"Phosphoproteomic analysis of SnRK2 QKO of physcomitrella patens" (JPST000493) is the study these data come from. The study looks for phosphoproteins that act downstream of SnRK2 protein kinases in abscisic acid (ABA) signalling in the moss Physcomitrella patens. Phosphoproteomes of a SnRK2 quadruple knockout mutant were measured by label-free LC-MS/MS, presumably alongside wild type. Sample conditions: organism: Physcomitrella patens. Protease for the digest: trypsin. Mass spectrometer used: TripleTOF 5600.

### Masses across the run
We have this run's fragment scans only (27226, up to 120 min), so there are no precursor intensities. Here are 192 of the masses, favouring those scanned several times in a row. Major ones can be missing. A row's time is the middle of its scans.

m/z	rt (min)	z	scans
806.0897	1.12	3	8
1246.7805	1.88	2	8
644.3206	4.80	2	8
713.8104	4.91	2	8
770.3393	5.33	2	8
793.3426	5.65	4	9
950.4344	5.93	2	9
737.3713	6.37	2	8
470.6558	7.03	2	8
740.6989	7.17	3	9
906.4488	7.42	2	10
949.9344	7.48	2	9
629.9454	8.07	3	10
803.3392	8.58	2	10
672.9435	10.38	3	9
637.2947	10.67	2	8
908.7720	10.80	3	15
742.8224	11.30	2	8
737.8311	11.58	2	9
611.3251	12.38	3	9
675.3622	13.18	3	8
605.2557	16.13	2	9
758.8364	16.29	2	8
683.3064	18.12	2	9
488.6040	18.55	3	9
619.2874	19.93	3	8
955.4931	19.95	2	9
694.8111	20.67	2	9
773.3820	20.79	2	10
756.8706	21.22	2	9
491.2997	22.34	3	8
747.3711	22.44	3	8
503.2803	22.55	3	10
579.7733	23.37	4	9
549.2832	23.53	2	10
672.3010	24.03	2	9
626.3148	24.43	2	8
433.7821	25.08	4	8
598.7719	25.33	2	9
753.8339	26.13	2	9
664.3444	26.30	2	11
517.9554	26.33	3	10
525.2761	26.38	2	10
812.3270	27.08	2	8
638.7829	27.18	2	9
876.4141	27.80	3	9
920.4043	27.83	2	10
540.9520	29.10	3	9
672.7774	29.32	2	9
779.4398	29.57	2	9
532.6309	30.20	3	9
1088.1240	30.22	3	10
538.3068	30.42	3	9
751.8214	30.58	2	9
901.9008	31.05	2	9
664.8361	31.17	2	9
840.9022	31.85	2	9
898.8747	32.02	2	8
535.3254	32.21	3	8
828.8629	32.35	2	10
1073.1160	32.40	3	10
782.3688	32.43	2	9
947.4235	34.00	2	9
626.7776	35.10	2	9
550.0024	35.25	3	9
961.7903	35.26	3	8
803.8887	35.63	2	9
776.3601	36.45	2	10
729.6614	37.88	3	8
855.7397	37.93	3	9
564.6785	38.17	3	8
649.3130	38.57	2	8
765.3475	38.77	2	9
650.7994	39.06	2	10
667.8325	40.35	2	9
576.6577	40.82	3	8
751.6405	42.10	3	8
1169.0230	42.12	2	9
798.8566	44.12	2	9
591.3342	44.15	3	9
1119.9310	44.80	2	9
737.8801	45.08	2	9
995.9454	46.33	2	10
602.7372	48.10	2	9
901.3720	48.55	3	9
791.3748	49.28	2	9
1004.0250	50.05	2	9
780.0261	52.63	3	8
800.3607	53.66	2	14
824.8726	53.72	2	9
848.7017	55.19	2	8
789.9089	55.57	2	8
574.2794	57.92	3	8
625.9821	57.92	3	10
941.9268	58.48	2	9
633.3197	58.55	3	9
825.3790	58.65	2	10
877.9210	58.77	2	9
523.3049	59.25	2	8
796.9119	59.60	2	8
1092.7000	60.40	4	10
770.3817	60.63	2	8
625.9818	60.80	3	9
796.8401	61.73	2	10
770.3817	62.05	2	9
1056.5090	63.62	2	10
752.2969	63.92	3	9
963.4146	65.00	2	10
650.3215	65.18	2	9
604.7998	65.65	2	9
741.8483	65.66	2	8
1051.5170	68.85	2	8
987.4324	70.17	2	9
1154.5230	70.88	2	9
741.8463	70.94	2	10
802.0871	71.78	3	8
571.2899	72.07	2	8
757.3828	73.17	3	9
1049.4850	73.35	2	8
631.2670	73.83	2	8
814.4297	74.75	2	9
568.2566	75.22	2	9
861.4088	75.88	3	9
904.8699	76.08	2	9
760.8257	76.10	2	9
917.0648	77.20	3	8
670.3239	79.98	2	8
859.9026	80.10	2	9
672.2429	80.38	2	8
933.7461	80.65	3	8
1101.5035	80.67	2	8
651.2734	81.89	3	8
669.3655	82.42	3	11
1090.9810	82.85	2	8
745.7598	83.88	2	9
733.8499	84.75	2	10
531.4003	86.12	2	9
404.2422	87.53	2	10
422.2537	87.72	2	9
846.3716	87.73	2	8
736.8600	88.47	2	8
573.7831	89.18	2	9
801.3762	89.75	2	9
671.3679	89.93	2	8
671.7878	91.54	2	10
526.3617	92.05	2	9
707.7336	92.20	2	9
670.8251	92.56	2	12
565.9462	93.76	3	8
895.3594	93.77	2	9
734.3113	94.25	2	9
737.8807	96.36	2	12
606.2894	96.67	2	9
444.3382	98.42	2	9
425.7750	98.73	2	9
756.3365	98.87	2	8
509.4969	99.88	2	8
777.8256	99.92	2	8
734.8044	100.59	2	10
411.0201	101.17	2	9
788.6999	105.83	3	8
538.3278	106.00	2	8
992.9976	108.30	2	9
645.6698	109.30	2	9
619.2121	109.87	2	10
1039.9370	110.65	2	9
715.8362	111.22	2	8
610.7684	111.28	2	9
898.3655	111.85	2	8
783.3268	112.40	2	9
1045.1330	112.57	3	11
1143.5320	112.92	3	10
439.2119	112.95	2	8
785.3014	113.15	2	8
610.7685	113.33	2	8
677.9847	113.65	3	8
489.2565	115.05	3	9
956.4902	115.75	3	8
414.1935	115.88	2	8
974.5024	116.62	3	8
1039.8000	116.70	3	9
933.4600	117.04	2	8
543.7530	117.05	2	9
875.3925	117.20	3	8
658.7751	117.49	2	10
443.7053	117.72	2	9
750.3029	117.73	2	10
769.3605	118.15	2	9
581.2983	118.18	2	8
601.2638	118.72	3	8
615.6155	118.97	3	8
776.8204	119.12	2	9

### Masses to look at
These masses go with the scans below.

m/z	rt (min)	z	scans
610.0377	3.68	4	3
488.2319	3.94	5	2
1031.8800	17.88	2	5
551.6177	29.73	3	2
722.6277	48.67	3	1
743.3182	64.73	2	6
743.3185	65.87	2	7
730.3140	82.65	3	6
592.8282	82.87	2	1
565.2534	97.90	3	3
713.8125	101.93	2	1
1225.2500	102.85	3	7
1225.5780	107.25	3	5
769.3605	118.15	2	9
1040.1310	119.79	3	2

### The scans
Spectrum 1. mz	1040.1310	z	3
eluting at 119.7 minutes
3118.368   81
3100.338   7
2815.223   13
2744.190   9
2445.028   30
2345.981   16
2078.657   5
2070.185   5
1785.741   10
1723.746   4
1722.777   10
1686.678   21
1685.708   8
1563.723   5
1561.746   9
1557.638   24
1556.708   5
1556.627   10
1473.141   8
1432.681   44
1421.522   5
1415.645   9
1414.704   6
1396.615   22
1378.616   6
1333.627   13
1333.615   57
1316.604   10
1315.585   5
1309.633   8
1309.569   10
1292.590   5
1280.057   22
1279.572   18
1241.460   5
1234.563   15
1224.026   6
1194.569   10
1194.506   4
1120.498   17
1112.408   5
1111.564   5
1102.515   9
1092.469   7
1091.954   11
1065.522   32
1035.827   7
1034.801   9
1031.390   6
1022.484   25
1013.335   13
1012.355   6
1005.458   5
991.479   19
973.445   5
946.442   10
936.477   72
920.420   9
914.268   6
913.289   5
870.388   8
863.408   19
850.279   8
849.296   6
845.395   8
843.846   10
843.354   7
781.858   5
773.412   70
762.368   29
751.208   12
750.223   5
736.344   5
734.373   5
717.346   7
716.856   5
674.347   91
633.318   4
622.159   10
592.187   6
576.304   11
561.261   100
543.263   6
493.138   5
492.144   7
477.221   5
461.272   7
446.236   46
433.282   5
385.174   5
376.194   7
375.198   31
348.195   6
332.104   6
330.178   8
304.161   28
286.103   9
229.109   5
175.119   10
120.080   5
Top candidate: VTFLDGETGAENVVEC[+57.0215]SDEEYVLDAAER as its M+1 isotope - about even
Annotated peaks: y1 175.119, y2 304.161, y3 375.198, y4 446.236, y5 561.261, y6 674.347, y7 773.412, y8 936.477, y9 1065.522, y10 1194.569, y11 1309.569, y12 1396.615, y13 1556.627, y14 1685.708, y14++ 843.354, b3 348.195, b4 461.272, b5 576.304, b6 633.318, b7 762.368, b8 863.408, b9 920.420, b10 991.479, b11 1120.498, b12 1234.563, b13 1333.627, b14 1432.681, b15 1561.746, y12-H2O 1378.616, b3-H2O 330.178, b8-H2O 845.395, b10-H2O 973.445, b11-H2O 1102.515, b13-NH3 1316.604, b14-H2O 1414.704, b14-NH3 1415.645, a4 433.282, a7 734.373, F immonium 120.080, y13 iso1 1557.638

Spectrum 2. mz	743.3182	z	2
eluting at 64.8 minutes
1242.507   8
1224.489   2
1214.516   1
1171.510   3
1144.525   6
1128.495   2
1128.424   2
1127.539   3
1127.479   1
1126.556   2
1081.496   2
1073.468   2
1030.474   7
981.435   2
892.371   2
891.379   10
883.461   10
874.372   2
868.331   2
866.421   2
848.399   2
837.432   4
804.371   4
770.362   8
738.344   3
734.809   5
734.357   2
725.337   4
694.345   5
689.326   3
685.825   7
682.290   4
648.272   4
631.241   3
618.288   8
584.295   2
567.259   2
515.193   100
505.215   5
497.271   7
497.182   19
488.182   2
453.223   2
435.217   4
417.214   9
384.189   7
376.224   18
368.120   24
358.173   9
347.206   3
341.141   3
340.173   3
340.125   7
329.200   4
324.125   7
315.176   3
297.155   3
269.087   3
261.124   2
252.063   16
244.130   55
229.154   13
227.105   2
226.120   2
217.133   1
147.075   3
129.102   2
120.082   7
Top candidate: NSLS[+79.9663]LSDALM[+15.9949]NPQ - more likely than not / NS[+79.9663]LSLSDALM[+15.9949]NPQ - less likely
Annotated peaks under the best match: y1 147.075, y2 244.130, y3 358.173, y4 505.215, y5 618.288, y6 689.326, y7 804.371, y8 891.379, b6 682.290, b8 868.331, b9 981.435, b11 1242.507, y2-H2O 226.120, y2-NH3 227.105, y3-NH3 341.141, y4-NH3 488.182, y8-NH3 874.372, b3-H2O 297.155, b4-H3PO4 384.189, b5-H3PO4 497.271, b6-H3PO4 584.295, b8-H3PO4 770.362, b9-H3PO4 883.461, b10-H3PO4 1030.474, b11-H3PO4 1144.525, b11-H2O 1224.489, a11 1214.516, p-NH3++ 734.809, internal SLS[+79.9663] 368.120

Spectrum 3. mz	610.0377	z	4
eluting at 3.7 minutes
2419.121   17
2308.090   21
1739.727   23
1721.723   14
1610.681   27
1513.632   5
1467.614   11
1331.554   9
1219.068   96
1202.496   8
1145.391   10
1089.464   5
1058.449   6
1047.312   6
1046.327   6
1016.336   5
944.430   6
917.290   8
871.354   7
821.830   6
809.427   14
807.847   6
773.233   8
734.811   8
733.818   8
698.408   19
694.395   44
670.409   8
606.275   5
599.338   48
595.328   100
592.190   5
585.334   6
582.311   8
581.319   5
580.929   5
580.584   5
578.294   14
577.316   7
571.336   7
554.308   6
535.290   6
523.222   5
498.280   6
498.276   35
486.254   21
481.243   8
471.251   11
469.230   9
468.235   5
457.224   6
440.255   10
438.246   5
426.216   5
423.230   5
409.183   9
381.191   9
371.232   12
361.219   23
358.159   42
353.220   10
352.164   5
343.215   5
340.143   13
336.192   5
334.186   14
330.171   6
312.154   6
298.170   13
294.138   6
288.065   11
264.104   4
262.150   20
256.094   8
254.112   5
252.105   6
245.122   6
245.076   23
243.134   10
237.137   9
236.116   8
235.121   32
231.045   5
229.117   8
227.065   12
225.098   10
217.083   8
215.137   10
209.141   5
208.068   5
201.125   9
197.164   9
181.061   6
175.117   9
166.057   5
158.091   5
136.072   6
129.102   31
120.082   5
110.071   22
Top candidate: KLEDIVPSSHNC[+305.0682]DVPHVSR - highly likely
Annotated peaks: y1 175.117, y2 262.150, y3 361.219, y4 498.280, y5 595.328, y5++ 298.170, y6 694.395, y7 809.427, y9 1331.554, y10++ 734.811, y12++ 821.830, y13 1739.727, y13+++ 580.584, b3 371.232, b4 486.254, b5 599.338, b6 698.408, y1-NH3 158.091, y2-NH3 245.122, y3-H2O 343.215, y4-NH3 481.243, y5-H2O 577.316, y5-NH3 578.294, y13-H2O 1721.723, y17-H2O++ 1089.464, b3-H2O 353.220, b4-NH3 469.230, b4-NH3++ 235.121, b5-H2O 581.319, b5-NH3 582.311, b12-H2O 1610.681, a6 670.409, p++ 1219.068, internal DI-CO 201.125, internal HV-CO 209.141, internal LE-CO 215.137, internal ED-CO 217.083, internal SH 225.098, internal ED-H2O 227.065, internal DI 229.117, internal HV 237.137, internal LE 243.134, internal ED 245.076, internal DVP 312.154, internal VPH 334.186, internal LED 358.159, internal PSSH 409.183, internal PSSHN 523.222, H immonium 110.071

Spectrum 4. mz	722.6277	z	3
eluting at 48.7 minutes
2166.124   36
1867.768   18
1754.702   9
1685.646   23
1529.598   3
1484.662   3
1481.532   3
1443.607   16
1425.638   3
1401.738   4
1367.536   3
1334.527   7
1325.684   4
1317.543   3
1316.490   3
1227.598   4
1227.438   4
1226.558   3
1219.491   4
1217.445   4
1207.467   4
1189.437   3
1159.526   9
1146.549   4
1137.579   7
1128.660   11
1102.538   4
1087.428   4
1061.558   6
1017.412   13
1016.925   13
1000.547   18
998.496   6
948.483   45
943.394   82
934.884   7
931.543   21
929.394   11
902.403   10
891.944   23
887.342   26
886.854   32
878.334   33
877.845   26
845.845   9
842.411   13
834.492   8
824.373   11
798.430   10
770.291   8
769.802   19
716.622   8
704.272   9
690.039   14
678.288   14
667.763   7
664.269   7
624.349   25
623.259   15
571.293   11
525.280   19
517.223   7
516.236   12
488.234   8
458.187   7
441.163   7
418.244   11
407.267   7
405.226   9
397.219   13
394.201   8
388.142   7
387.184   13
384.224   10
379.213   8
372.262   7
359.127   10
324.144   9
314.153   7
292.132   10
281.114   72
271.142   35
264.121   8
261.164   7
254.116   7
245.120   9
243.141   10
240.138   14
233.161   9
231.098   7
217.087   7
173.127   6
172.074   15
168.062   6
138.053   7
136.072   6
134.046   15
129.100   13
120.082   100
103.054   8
Top candidate: KEEEKEESDDDM[+15.9949]GFSLFD - almost certain
Annotated peaks: y1 134.046, y2 281.114, y3 394.201, b3 387.184, b4 516.236, b7 902.403, b10 1219.491, b11 1334.527, b11++ 667.763, b12 1481.532, b13++ 769.802, b14 1685.646, b15++ 886.854, b16++ 943.394, b17++ 1016.925, b2-H2O 240.138, b5-NH3++ 314.153, b9-NH3 1087.428, b11-H2O 1316.490, b15-H2O 1754.702, b15-H2O++ 877.845, b15-NH3++ 878.334, b16-H2O 1867.768, b16-NH3++ 934.884, a4 488.234, p-H2O+++ 716.622, internal GFS 292.132, F immonium 120.082

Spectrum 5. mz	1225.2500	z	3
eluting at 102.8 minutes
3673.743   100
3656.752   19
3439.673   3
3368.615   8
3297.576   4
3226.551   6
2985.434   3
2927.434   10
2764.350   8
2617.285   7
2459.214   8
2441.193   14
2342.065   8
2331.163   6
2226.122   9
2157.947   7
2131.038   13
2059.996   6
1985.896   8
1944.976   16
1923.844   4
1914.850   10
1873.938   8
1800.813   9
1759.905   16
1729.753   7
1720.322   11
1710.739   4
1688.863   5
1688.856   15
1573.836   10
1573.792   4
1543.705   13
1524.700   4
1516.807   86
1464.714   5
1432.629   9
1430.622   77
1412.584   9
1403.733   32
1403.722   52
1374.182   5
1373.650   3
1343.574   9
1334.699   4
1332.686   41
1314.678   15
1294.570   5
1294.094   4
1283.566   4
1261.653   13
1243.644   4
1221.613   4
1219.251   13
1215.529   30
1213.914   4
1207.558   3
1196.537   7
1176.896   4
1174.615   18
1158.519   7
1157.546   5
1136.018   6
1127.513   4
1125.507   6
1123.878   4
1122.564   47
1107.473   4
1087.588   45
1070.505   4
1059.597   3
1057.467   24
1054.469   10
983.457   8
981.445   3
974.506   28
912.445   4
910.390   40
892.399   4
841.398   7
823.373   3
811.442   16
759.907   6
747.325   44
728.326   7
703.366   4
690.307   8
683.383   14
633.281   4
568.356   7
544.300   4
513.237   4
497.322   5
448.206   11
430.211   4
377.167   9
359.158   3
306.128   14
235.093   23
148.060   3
Top candidate: RVQLADQYLSSAALGDANADAISQGTFYGGGQAAASE - almost certain
Annotated peaks: y1 148.060, y2 235.093, y3 306.128, y4 377.167, y5 448.206, y7 633.281, y8 690.307, y9 747.325, y10 910.390, y11 1057.467, y12 1158.519, y13 1215.529, y14 1343.574, y15 1430.622, y16 1543.705, y18 1729.753, y19 1800.813, y20 1914.850, y21 1985.896, y23 2157.947, y25 2342.065, b4 497.322, b5 568.356, b6 683.383, b7 811.442, b8 974.506, b9 1087.588, b9++ 544.300, b10 1174.615, b11 1261.653, b12 1332.686, b13 1403.733, b14 1516.807, b15 1573.836, b16 1688.863, b17 1759.905, b18 1873.938, b19 1944.976, b20 2059.996, b21 2131.038, b22++ 1122.564, b23 2331.163, b24 2459.214, b26 2617.285, b27 2764.350, b28 2927.434, b32 3226.551, b33 3297.576, b34 3368.615, b35 3439.673, b35++ 1720.322, y4-H2O 359.158, b11-H2O 1243.644, b12-H2O 1314.678, b22-H2O 2226.122, b24-H2O 2441.193, b24-NH3++ 1221.613, b27-NH3++ 1374.182, a9 1059.597, p-H2O+++ 1219.251, p 3673.743

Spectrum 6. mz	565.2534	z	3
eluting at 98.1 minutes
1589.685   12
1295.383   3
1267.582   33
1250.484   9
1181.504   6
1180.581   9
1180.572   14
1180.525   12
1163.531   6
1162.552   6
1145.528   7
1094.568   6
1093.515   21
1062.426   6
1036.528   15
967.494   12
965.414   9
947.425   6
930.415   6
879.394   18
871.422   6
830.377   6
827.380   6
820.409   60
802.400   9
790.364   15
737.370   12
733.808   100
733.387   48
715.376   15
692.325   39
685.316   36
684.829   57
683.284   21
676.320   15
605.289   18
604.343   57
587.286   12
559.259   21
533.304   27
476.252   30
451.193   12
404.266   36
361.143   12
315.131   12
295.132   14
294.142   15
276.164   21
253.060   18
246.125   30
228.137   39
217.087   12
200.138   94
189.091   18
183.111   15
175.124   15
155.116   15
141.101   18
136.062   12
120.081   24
Top candidate: NLTSS[+79.9663]GSFSEAETRK - about even / NLTSSGS[+79.9663]FSEAETRK - less likely / NLTS[+79.9663]SGSFSEAETRK - less likely
Annotated peaks under the best match: y3 404.266, y4 533.304, y5 604.343, y6 733.387, y7 820.409, y8 967.494, y12++ 683.284, y13++ 733.808, y14++ 790.364, b2 228.137, y6-H2O 715.376, y7-H2O 802.400, y10-H2O 1093.515, y11-H3PO4 1180.572, y12-H3PO4 1267.582, y13-H3PO4++ 684.829, a2 200.138, p-H2O+++ 559.259, F immonium 120.081

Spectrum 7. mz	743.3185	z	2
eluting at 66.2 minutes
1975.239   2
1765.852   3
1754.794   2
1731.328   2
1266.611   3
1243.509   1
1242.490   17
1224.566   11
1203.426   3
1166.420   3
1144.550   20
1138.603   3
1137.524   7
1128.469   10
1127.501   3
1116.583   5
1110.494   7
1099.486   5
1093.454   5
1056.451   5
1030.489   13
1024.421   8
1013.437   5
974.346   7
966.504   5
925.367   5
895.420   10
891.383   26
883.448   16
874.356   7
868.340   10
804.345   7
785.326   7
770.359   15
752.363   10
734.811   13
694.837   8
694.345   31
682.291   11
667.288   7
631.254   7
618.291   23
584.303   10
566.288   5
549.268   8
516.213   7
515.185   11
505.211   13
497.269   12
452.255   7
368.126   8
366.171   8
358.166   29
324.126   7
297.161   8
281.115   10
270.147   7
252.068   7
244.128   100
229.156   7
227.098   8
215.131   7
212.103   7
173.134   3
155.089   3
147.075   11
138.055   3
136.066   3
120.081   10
Top candidate: NSLS[+79.9663]LSDALM[+15.9949]NPQ - more likely than not / NS[+79.9663]LSLSDALM[+15.9949]NPQ - less likely
Annotated peaks under the best match: y1 147.075, y2 244.128, y3 358.166, y4 505.211, y5 618.291, y7 804.345, y8 891.383, b6 682.291, b8 868.340, b10 1128.469, b11 1242.490, y2-NH3 227.098, y8-NH3 874.356, b3-H2O 297.161, b5-H3PO4 497.269, b6-H3PO4 584.303, b8-H3PO4 770.359, b9-H3PO4 883.448, b10-H3PO4 1030.489, b11-H3PO4 1144.550, p-NH3++ 734.811, internal NP 212.103

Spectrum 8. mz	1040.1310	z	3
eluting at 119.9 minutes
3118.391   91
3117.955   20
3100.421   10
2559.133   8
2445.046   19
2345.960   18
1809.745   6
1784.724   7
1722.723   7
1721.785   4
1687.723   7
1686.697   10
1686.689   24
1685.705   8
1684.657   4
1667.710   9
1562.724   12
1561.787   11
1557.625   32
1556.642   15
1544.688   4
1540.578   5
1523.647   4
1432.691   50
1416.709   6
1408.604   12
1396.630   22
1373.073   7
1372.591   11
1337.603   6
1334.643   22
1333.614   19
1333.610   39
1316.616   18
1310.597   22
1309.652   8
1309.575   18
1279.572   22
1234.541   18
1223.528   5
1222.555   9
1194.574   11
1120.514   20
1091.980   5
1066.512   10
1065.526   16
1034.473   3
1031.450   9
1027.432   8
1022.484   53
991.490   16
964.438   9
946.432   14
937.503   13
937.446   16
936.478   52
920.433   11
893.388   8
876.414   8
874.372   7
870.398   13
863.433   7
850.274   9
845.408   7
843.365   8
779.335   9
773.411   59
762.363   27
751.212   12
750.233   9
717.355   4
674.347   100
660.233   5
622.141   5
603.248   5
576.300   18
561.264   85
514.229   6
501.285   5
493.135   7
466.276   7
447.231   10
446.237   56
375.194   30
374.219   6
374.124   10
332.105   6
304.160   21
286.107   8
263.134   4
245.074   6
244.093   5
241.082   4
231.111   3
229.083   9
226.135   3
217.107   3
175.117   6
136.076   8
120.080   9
Top candidate: VTFLDGETGAENVVEC[+57.0215]SDEEYVLDAAER as its M+1 isotope - more likely than not
Annotated peaks: y1 175.117, y2 304.160, y3 375.194, y4 446.237, y5 561.264, y6 674.347, y7 773.411, y8 936.478, y9 1065.526, y10 1194.574, y11 1309.575, y12 1396.630, y13 1556.642, y14 1685.705, y14++ 843.365, b5 576.300, b7 762.363, b9 920.433, b10 991.490, b11 1120.514, b12 1234.541, b13 1333.614, b14 1432.691, b16 1721.785, y14-H2O 1667.710, b8-H2O 845.408, b13-NH3 1316.616, b15-NH3 1544.688, internal EN 244.093, internal DE 245.074, F immonium 120.080, Y immonium 136.076, y14 iso1 1686.697

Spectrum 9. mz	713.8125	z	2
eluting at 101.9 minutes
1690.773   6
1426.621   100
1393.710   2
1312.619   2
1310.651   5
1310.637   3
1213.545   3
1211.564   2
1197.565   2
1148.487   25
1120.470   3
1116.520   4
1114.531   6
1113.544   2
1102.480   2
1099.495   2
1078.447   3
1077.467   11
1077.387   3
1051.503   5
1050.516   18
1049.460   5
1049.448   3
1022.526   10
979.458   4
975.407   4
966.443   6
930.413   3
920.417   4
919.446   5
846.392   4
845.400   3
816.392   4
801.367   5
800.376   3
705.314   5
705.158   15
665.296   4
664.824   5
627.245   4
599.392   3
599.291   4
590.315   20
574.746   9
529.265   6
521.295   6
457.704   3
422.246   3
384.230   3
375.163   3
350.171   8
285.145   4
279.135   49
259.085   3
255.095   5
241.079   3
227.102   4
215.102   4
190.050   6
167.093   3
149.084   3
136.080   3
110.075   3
Top candidate: NIRHS[+79.9663]PEYAPY - almost certain
Annotated peaks: y2 279.135, y3 350.171, b3 384.230, b4 521.295, b7++ 457.704, b8 1077.467, b9 1148.487, b9++ 574.746, b5-H3PO4 590.315, b8-H3PO4 979.458, b9-H3PO4 1050.516, a8 1049.460, p-H3PO4++ 664.824, p 1426.621

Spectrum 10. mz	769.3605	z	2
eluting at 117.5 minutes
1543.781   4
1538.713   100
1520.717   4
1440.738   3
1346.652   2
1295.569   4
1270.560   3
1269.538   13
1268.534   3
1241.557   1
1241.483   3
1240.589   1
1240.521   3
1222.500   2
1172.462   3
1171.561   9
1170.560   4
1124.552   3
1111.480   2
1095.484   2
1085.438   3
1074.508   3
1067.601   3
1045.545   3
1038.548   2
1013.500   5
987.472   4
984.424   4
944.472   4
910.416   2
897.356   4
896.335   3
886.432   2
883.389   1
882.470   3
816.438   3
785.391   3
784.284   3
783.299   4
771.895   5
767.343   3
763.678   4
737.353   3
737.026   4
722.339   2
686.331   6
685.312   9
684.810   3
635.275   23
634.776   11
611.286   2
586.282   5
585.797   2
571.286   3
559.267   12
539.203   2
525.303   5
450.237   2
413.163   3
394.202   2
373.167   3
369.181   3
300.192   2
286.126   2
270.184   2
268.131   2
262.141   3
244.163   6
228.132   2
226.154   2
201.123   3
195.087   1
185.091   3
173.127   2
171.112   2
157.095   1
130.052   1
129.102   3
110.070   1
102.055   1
Top candidate: LGVPSTTVGS[+79.9663]PAEDK - highly likely
Annotated peaks: y2 262.141, y5 559.267, y7 783.299, y12 1268.534, y12++ 634.776, b2 171.112, b3 270.184, y1-H2O 129.102, y3-H2O 373.167, y7-H3PO4 685.312, y12-H3PO4 1170.560, y12-H3PO4++ 585.797, E immonium 102.055

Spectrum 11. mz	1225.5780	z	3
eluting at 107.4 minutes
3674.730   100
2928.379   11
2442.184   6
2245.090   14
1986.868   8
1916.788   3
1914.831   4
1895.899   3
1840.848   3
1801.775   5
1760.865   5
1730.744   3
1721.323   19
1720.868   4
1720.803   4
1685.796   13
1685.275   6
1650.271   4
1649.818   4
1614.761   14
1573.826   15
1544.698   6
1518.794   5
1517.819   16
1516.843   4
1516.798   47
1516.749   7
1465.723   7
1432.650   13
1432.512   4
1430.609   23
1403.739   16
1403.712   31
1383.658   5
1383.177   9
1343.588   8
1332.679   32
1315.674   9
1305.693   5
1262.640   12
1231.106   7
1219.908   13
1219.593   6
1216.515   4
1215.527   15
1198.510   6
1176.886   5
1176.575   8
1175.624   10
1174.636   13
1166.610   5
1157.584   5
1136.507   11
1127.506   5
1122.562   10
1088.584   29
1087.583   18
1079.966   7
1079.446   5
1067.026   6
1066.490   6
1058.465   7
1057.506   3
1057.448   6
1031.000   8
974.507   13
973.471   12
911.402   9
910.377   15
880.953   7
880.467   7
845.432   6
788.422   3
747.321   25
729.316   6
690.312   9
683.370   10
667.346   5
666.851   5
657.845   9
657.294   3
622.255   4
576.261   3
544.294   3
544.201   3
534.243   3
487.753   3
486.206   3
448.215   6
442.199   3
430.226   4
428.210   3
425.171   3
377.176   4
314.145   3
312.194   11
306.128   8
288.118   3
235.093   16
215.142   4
Top candidate: no peptide assigned

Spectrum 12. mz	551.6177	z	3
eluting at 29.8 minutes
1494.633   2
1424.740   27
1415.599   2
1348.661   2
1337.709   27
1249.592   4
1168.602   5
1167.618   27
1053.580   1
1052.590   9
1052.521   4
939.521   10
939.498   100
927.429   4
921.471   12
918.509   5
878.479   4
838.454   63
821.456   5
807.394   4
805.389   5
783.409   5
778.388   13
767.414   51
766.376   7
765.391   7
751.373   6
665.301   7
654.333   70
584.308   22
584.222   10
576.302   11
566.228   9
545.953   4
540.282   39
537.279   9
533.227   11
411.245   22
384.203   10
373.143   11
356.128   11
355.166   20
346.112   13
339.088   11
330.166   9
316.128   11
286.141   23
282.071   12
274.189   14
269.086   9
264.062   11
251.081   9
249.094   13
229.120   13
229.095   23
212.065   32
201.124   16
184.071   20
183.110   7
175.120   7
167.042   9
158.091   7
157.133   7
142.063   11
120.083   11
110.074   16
Top candidate: NNSGIDITALNEHVR - almost certain
Annotated peaks: y1 175.120, y2 274.189, y3 411.245, y4 540.282, y5 654.333, y6 767.414, y7 838.454, y8 939.498, y9 1052.590, y10 1167.618, y10++ 584.308, y12 1337.709, y13 1424.740, b2 229.095, b3 316.128, b4 373.143, y1-NH3 158.091, b2-NH3 212.065, b6-NH3 584.222, internal ID-CO 201.124, internal ID 229.120, internal GID 286.141, internal DIT 330.166, H immonium 110.074

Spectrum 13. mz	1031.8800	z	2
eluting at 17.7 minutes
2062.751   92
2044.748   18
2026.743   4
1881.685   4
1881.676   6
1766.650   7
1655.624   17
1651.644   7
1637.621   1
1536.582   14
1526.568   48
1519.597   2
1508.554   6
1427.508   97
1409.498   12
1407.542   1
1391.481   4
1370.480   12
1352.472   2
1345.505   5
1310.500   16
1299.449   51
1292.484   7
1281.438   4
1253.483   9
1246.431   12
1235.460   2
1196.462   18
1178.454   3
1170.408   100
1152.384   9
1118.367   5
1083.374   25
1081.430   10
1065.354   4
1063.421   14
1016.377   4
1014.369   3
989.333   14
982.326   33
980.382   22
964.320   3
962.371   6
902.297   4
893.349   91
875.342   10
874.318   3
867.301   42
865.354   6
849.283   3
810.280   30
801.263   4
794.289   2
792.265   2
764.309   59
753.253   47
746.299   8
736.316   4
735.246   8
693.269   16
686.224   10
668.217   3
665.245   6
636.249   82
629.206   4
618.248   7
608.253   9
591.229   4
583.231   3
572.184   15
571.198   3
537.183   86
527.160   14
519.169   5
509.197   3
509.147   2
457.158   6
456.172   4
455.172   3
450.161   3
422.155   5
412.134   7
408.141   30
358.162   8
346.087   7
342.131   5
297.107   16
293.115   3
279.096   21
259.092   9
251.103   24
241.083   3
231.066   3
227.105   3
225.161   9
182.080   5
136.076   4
Top candidate: DYEEVGAESTDGGPEDDDY - almost certain
Annotated peaks: y1 182.080, y2 297.107, y3 412.134, y4 527.160, y6 753.253, y7 810.280, y8 867.301, y9 982.326, y10 1083.374, y11 1170.408, y12 1299.449, y13 1370.480, y14 1427.508, y15 1526.568, y16 1655.624, b2 279.096, b3 408.141, b4 537.183, b5 636.249, b6 693.269, b7 764.309, b8 893.349, b9 980.382, b10 1081.430, b11 1196.462, b12 1253.483, b13 1310.500, b14 1407.542, b15 1536.582, b16 1651.644, b17 1766.650, b18 1881.676, y4-H2O 509.147, y6-H2O 735.246, y7-H2O 792.265, y8-H2O 849.283, y9-H2O 964.320, y10-H2O 1065.354, y11-H2O 1152.384, y12-H2O 1281.438, y13-H2O 1352.472, y14-H2O 1409.498, y15-H2O 1508.554, y16-H2O 1637.621, b4-H2O 519.169, b5-H2O 618.248, b7-H2O 746.299, b8-H2O 875.342, b9-H2O 962.371, b10-H2O 1063.421, b11-H2O 1178.454, b12-H2O 1235.460, b13-H2O 1292.484, a2 251.103, a5 608.253, a7 736.316, a8 865.354, p 2062.751, internal EE-H2O 241.083, internal EE 259.092, internal YE 293.115, internal PED 342.131, internal DDD 346.087, internal EEV 358.162, internal YEE 422.155, internal PEDD 457.158, internal PEDDD 572.184, Y immonium 136.076

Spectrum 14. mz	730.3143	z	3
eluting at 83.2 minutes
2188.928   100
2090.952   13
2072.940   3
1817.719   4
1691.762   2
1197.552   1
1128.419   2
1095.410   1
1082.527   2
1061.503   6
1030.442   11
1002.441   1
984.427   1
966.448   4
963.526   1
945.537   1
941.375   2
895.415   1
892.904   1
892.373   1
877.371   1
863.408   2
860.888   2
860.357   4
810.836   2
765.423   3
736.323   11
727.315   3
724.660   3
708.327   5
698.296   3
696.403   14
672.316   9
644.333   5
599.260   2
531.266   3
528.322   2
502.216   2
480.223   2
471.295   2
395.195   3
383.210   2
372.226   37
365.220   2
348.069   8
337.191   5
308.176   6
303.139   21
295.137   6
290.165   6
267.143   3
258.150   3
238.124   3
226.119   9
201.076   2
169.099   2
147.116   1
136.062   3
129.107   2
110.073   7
Top candidate: GLHSGM[+15.9949]HPGS[+79.9663]APTS[+79.9663]PAGVPQK - highly likely
Annotated peaks: y3 372.226, y4 471.295, y5 528.322, y7 696.403, y8 863.408, y10 1061.503, y14++ 727.315, y18++ 941.375, b3 308.176, b6 599.260, b7 736.323, b11 1128.419, b18 1817.719, y2-NH3 258.150, y8-H3PO4 765.423, y8-H3PO4++ 383.210, y10-H3PO4 963.526, b3-H2O 290.165, b11-H3PO4 1030.442, b17-H3PO4++ 810.836, b18-H3PO4++ 860.357, a7 708.327, p 2188.928, internal PAG 226.119, H immonium 110.073

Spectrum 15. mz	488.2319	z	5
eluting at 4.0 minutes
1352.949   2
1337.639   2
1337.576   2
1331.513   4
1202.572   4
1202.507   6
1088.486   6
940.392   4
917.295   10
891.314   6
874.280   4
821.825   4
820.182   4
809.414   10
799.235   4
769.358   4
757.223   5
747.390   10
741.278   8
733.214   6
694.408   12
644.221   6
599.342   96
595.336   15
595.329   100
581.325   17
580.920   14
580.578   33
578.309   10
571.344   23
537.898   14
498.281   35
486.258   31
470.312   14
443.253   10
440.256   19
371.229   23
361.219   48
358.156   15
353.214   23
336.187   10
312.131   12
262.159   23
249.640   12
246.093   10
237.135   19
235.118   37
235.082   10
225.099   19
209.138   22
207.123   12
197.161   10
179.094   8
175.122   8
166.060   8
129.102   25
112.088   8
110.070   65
The same neutral mass as scan 3, at another charge and at about the same time. The peaks in common include that scan's y1, y3, y4, y5, y6, y7, y12++ and y13+++.
Top candidate: KLEDIVPSSHNC[+305.0682]DVPHVSR - highly likely
Annotated peaks: y1 175.122, y3 361.219, y4 498.281, y4++ 249.640, y5 595.329, y6 694.408, y7 809.414, y12++ 821.825, y13+++ 580.578, b3 371.229, b4 486.258, b5 599.342, b17++ 1088.486, y5-NH3 578.309, b3-H2O 353.214, b4-NH3++ 235.118, b5-H2O 581.325, a5 571.344, internal HV-CO 209.138, internal SH 225.099, internal HV 237.135, internal SSH 312.131, H immonium 110.070, R-NH3 immonium 112.088

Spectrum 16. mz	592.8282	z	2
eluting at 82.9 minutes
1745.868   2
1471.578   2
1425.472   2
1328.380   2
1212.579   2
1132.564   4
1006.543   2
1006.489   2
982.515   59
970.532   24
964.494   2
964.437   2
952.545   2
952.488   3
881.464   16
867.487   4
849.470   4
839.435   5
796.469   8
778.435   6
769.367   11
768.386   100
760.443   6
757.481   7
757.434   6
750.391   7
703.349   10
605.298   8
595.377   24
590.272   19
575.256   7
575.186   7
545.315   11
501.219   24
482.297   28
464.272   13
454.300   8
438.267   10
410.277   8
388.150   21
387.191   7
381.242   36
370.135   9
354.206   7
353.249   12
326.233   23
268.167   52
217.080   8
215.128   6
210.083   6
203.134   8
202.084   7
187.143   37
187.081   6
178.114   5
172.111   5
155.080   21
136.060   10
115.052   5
Top candidate: TLPGLIGGSADLA - almost certain
Annotated peaks: y2 203.134, y7 590.272, y8 703.349, y11 970.532, b5 482.297, b6 595.377, b9 796.469, b10 867.487, b11 982.515, y11-H2O 952.488, b9-H2O 778.435, b10-H2O 849.470, b11-H2O 964.494, a2 187.143, a5 454.300, internal PGLIG 438.267

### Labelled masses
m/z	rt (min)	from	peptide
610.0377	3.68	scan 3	KLEDIVPSSHNC[+305.0682]DVPHVSR
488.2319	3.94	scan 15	KLEDIVPSSHNC[+305.0682]DVPHVSR
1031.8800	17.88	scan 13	DYEEVGAESTDGGPEDDDY
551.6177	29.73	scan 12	NNSGIDITALNEHVR
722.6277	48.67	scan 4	KEEEKEESDDDM[+15.9949]GFSLFD
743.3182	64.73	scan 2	NSLS[+79.9663]LSDALM[+15.9949]NPQ (site uncertain)
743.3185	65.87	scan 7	NSLS[+79.9663]LSDALM[+15.9949]NPQ (site uncertain)
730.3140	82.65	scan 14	GLHSGM[+15.9949]HPGS[+79.9663]APTS[+79.9663]PAGVPQK
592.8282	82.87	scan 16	TLPGLIGGSADLA
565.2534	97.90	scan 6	NLTSS[+79.9663]GSFSEAETRK (site uncertain)
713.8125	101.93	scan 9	NIRHS[+79.9663]PEYAPY
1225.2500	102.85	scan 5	RVQLADQYLSSAALGDANADAISQGTFYGGGQAAASE
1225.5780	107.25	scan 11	unknown
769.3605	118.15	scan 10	LGVPSTTVGS[+79.9663]PAEDK
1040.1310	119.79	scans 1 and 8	VTFLDGETGAENVVEC[+57.0215]SDEEYVLDAAER as its M+1 isotope (uncertain)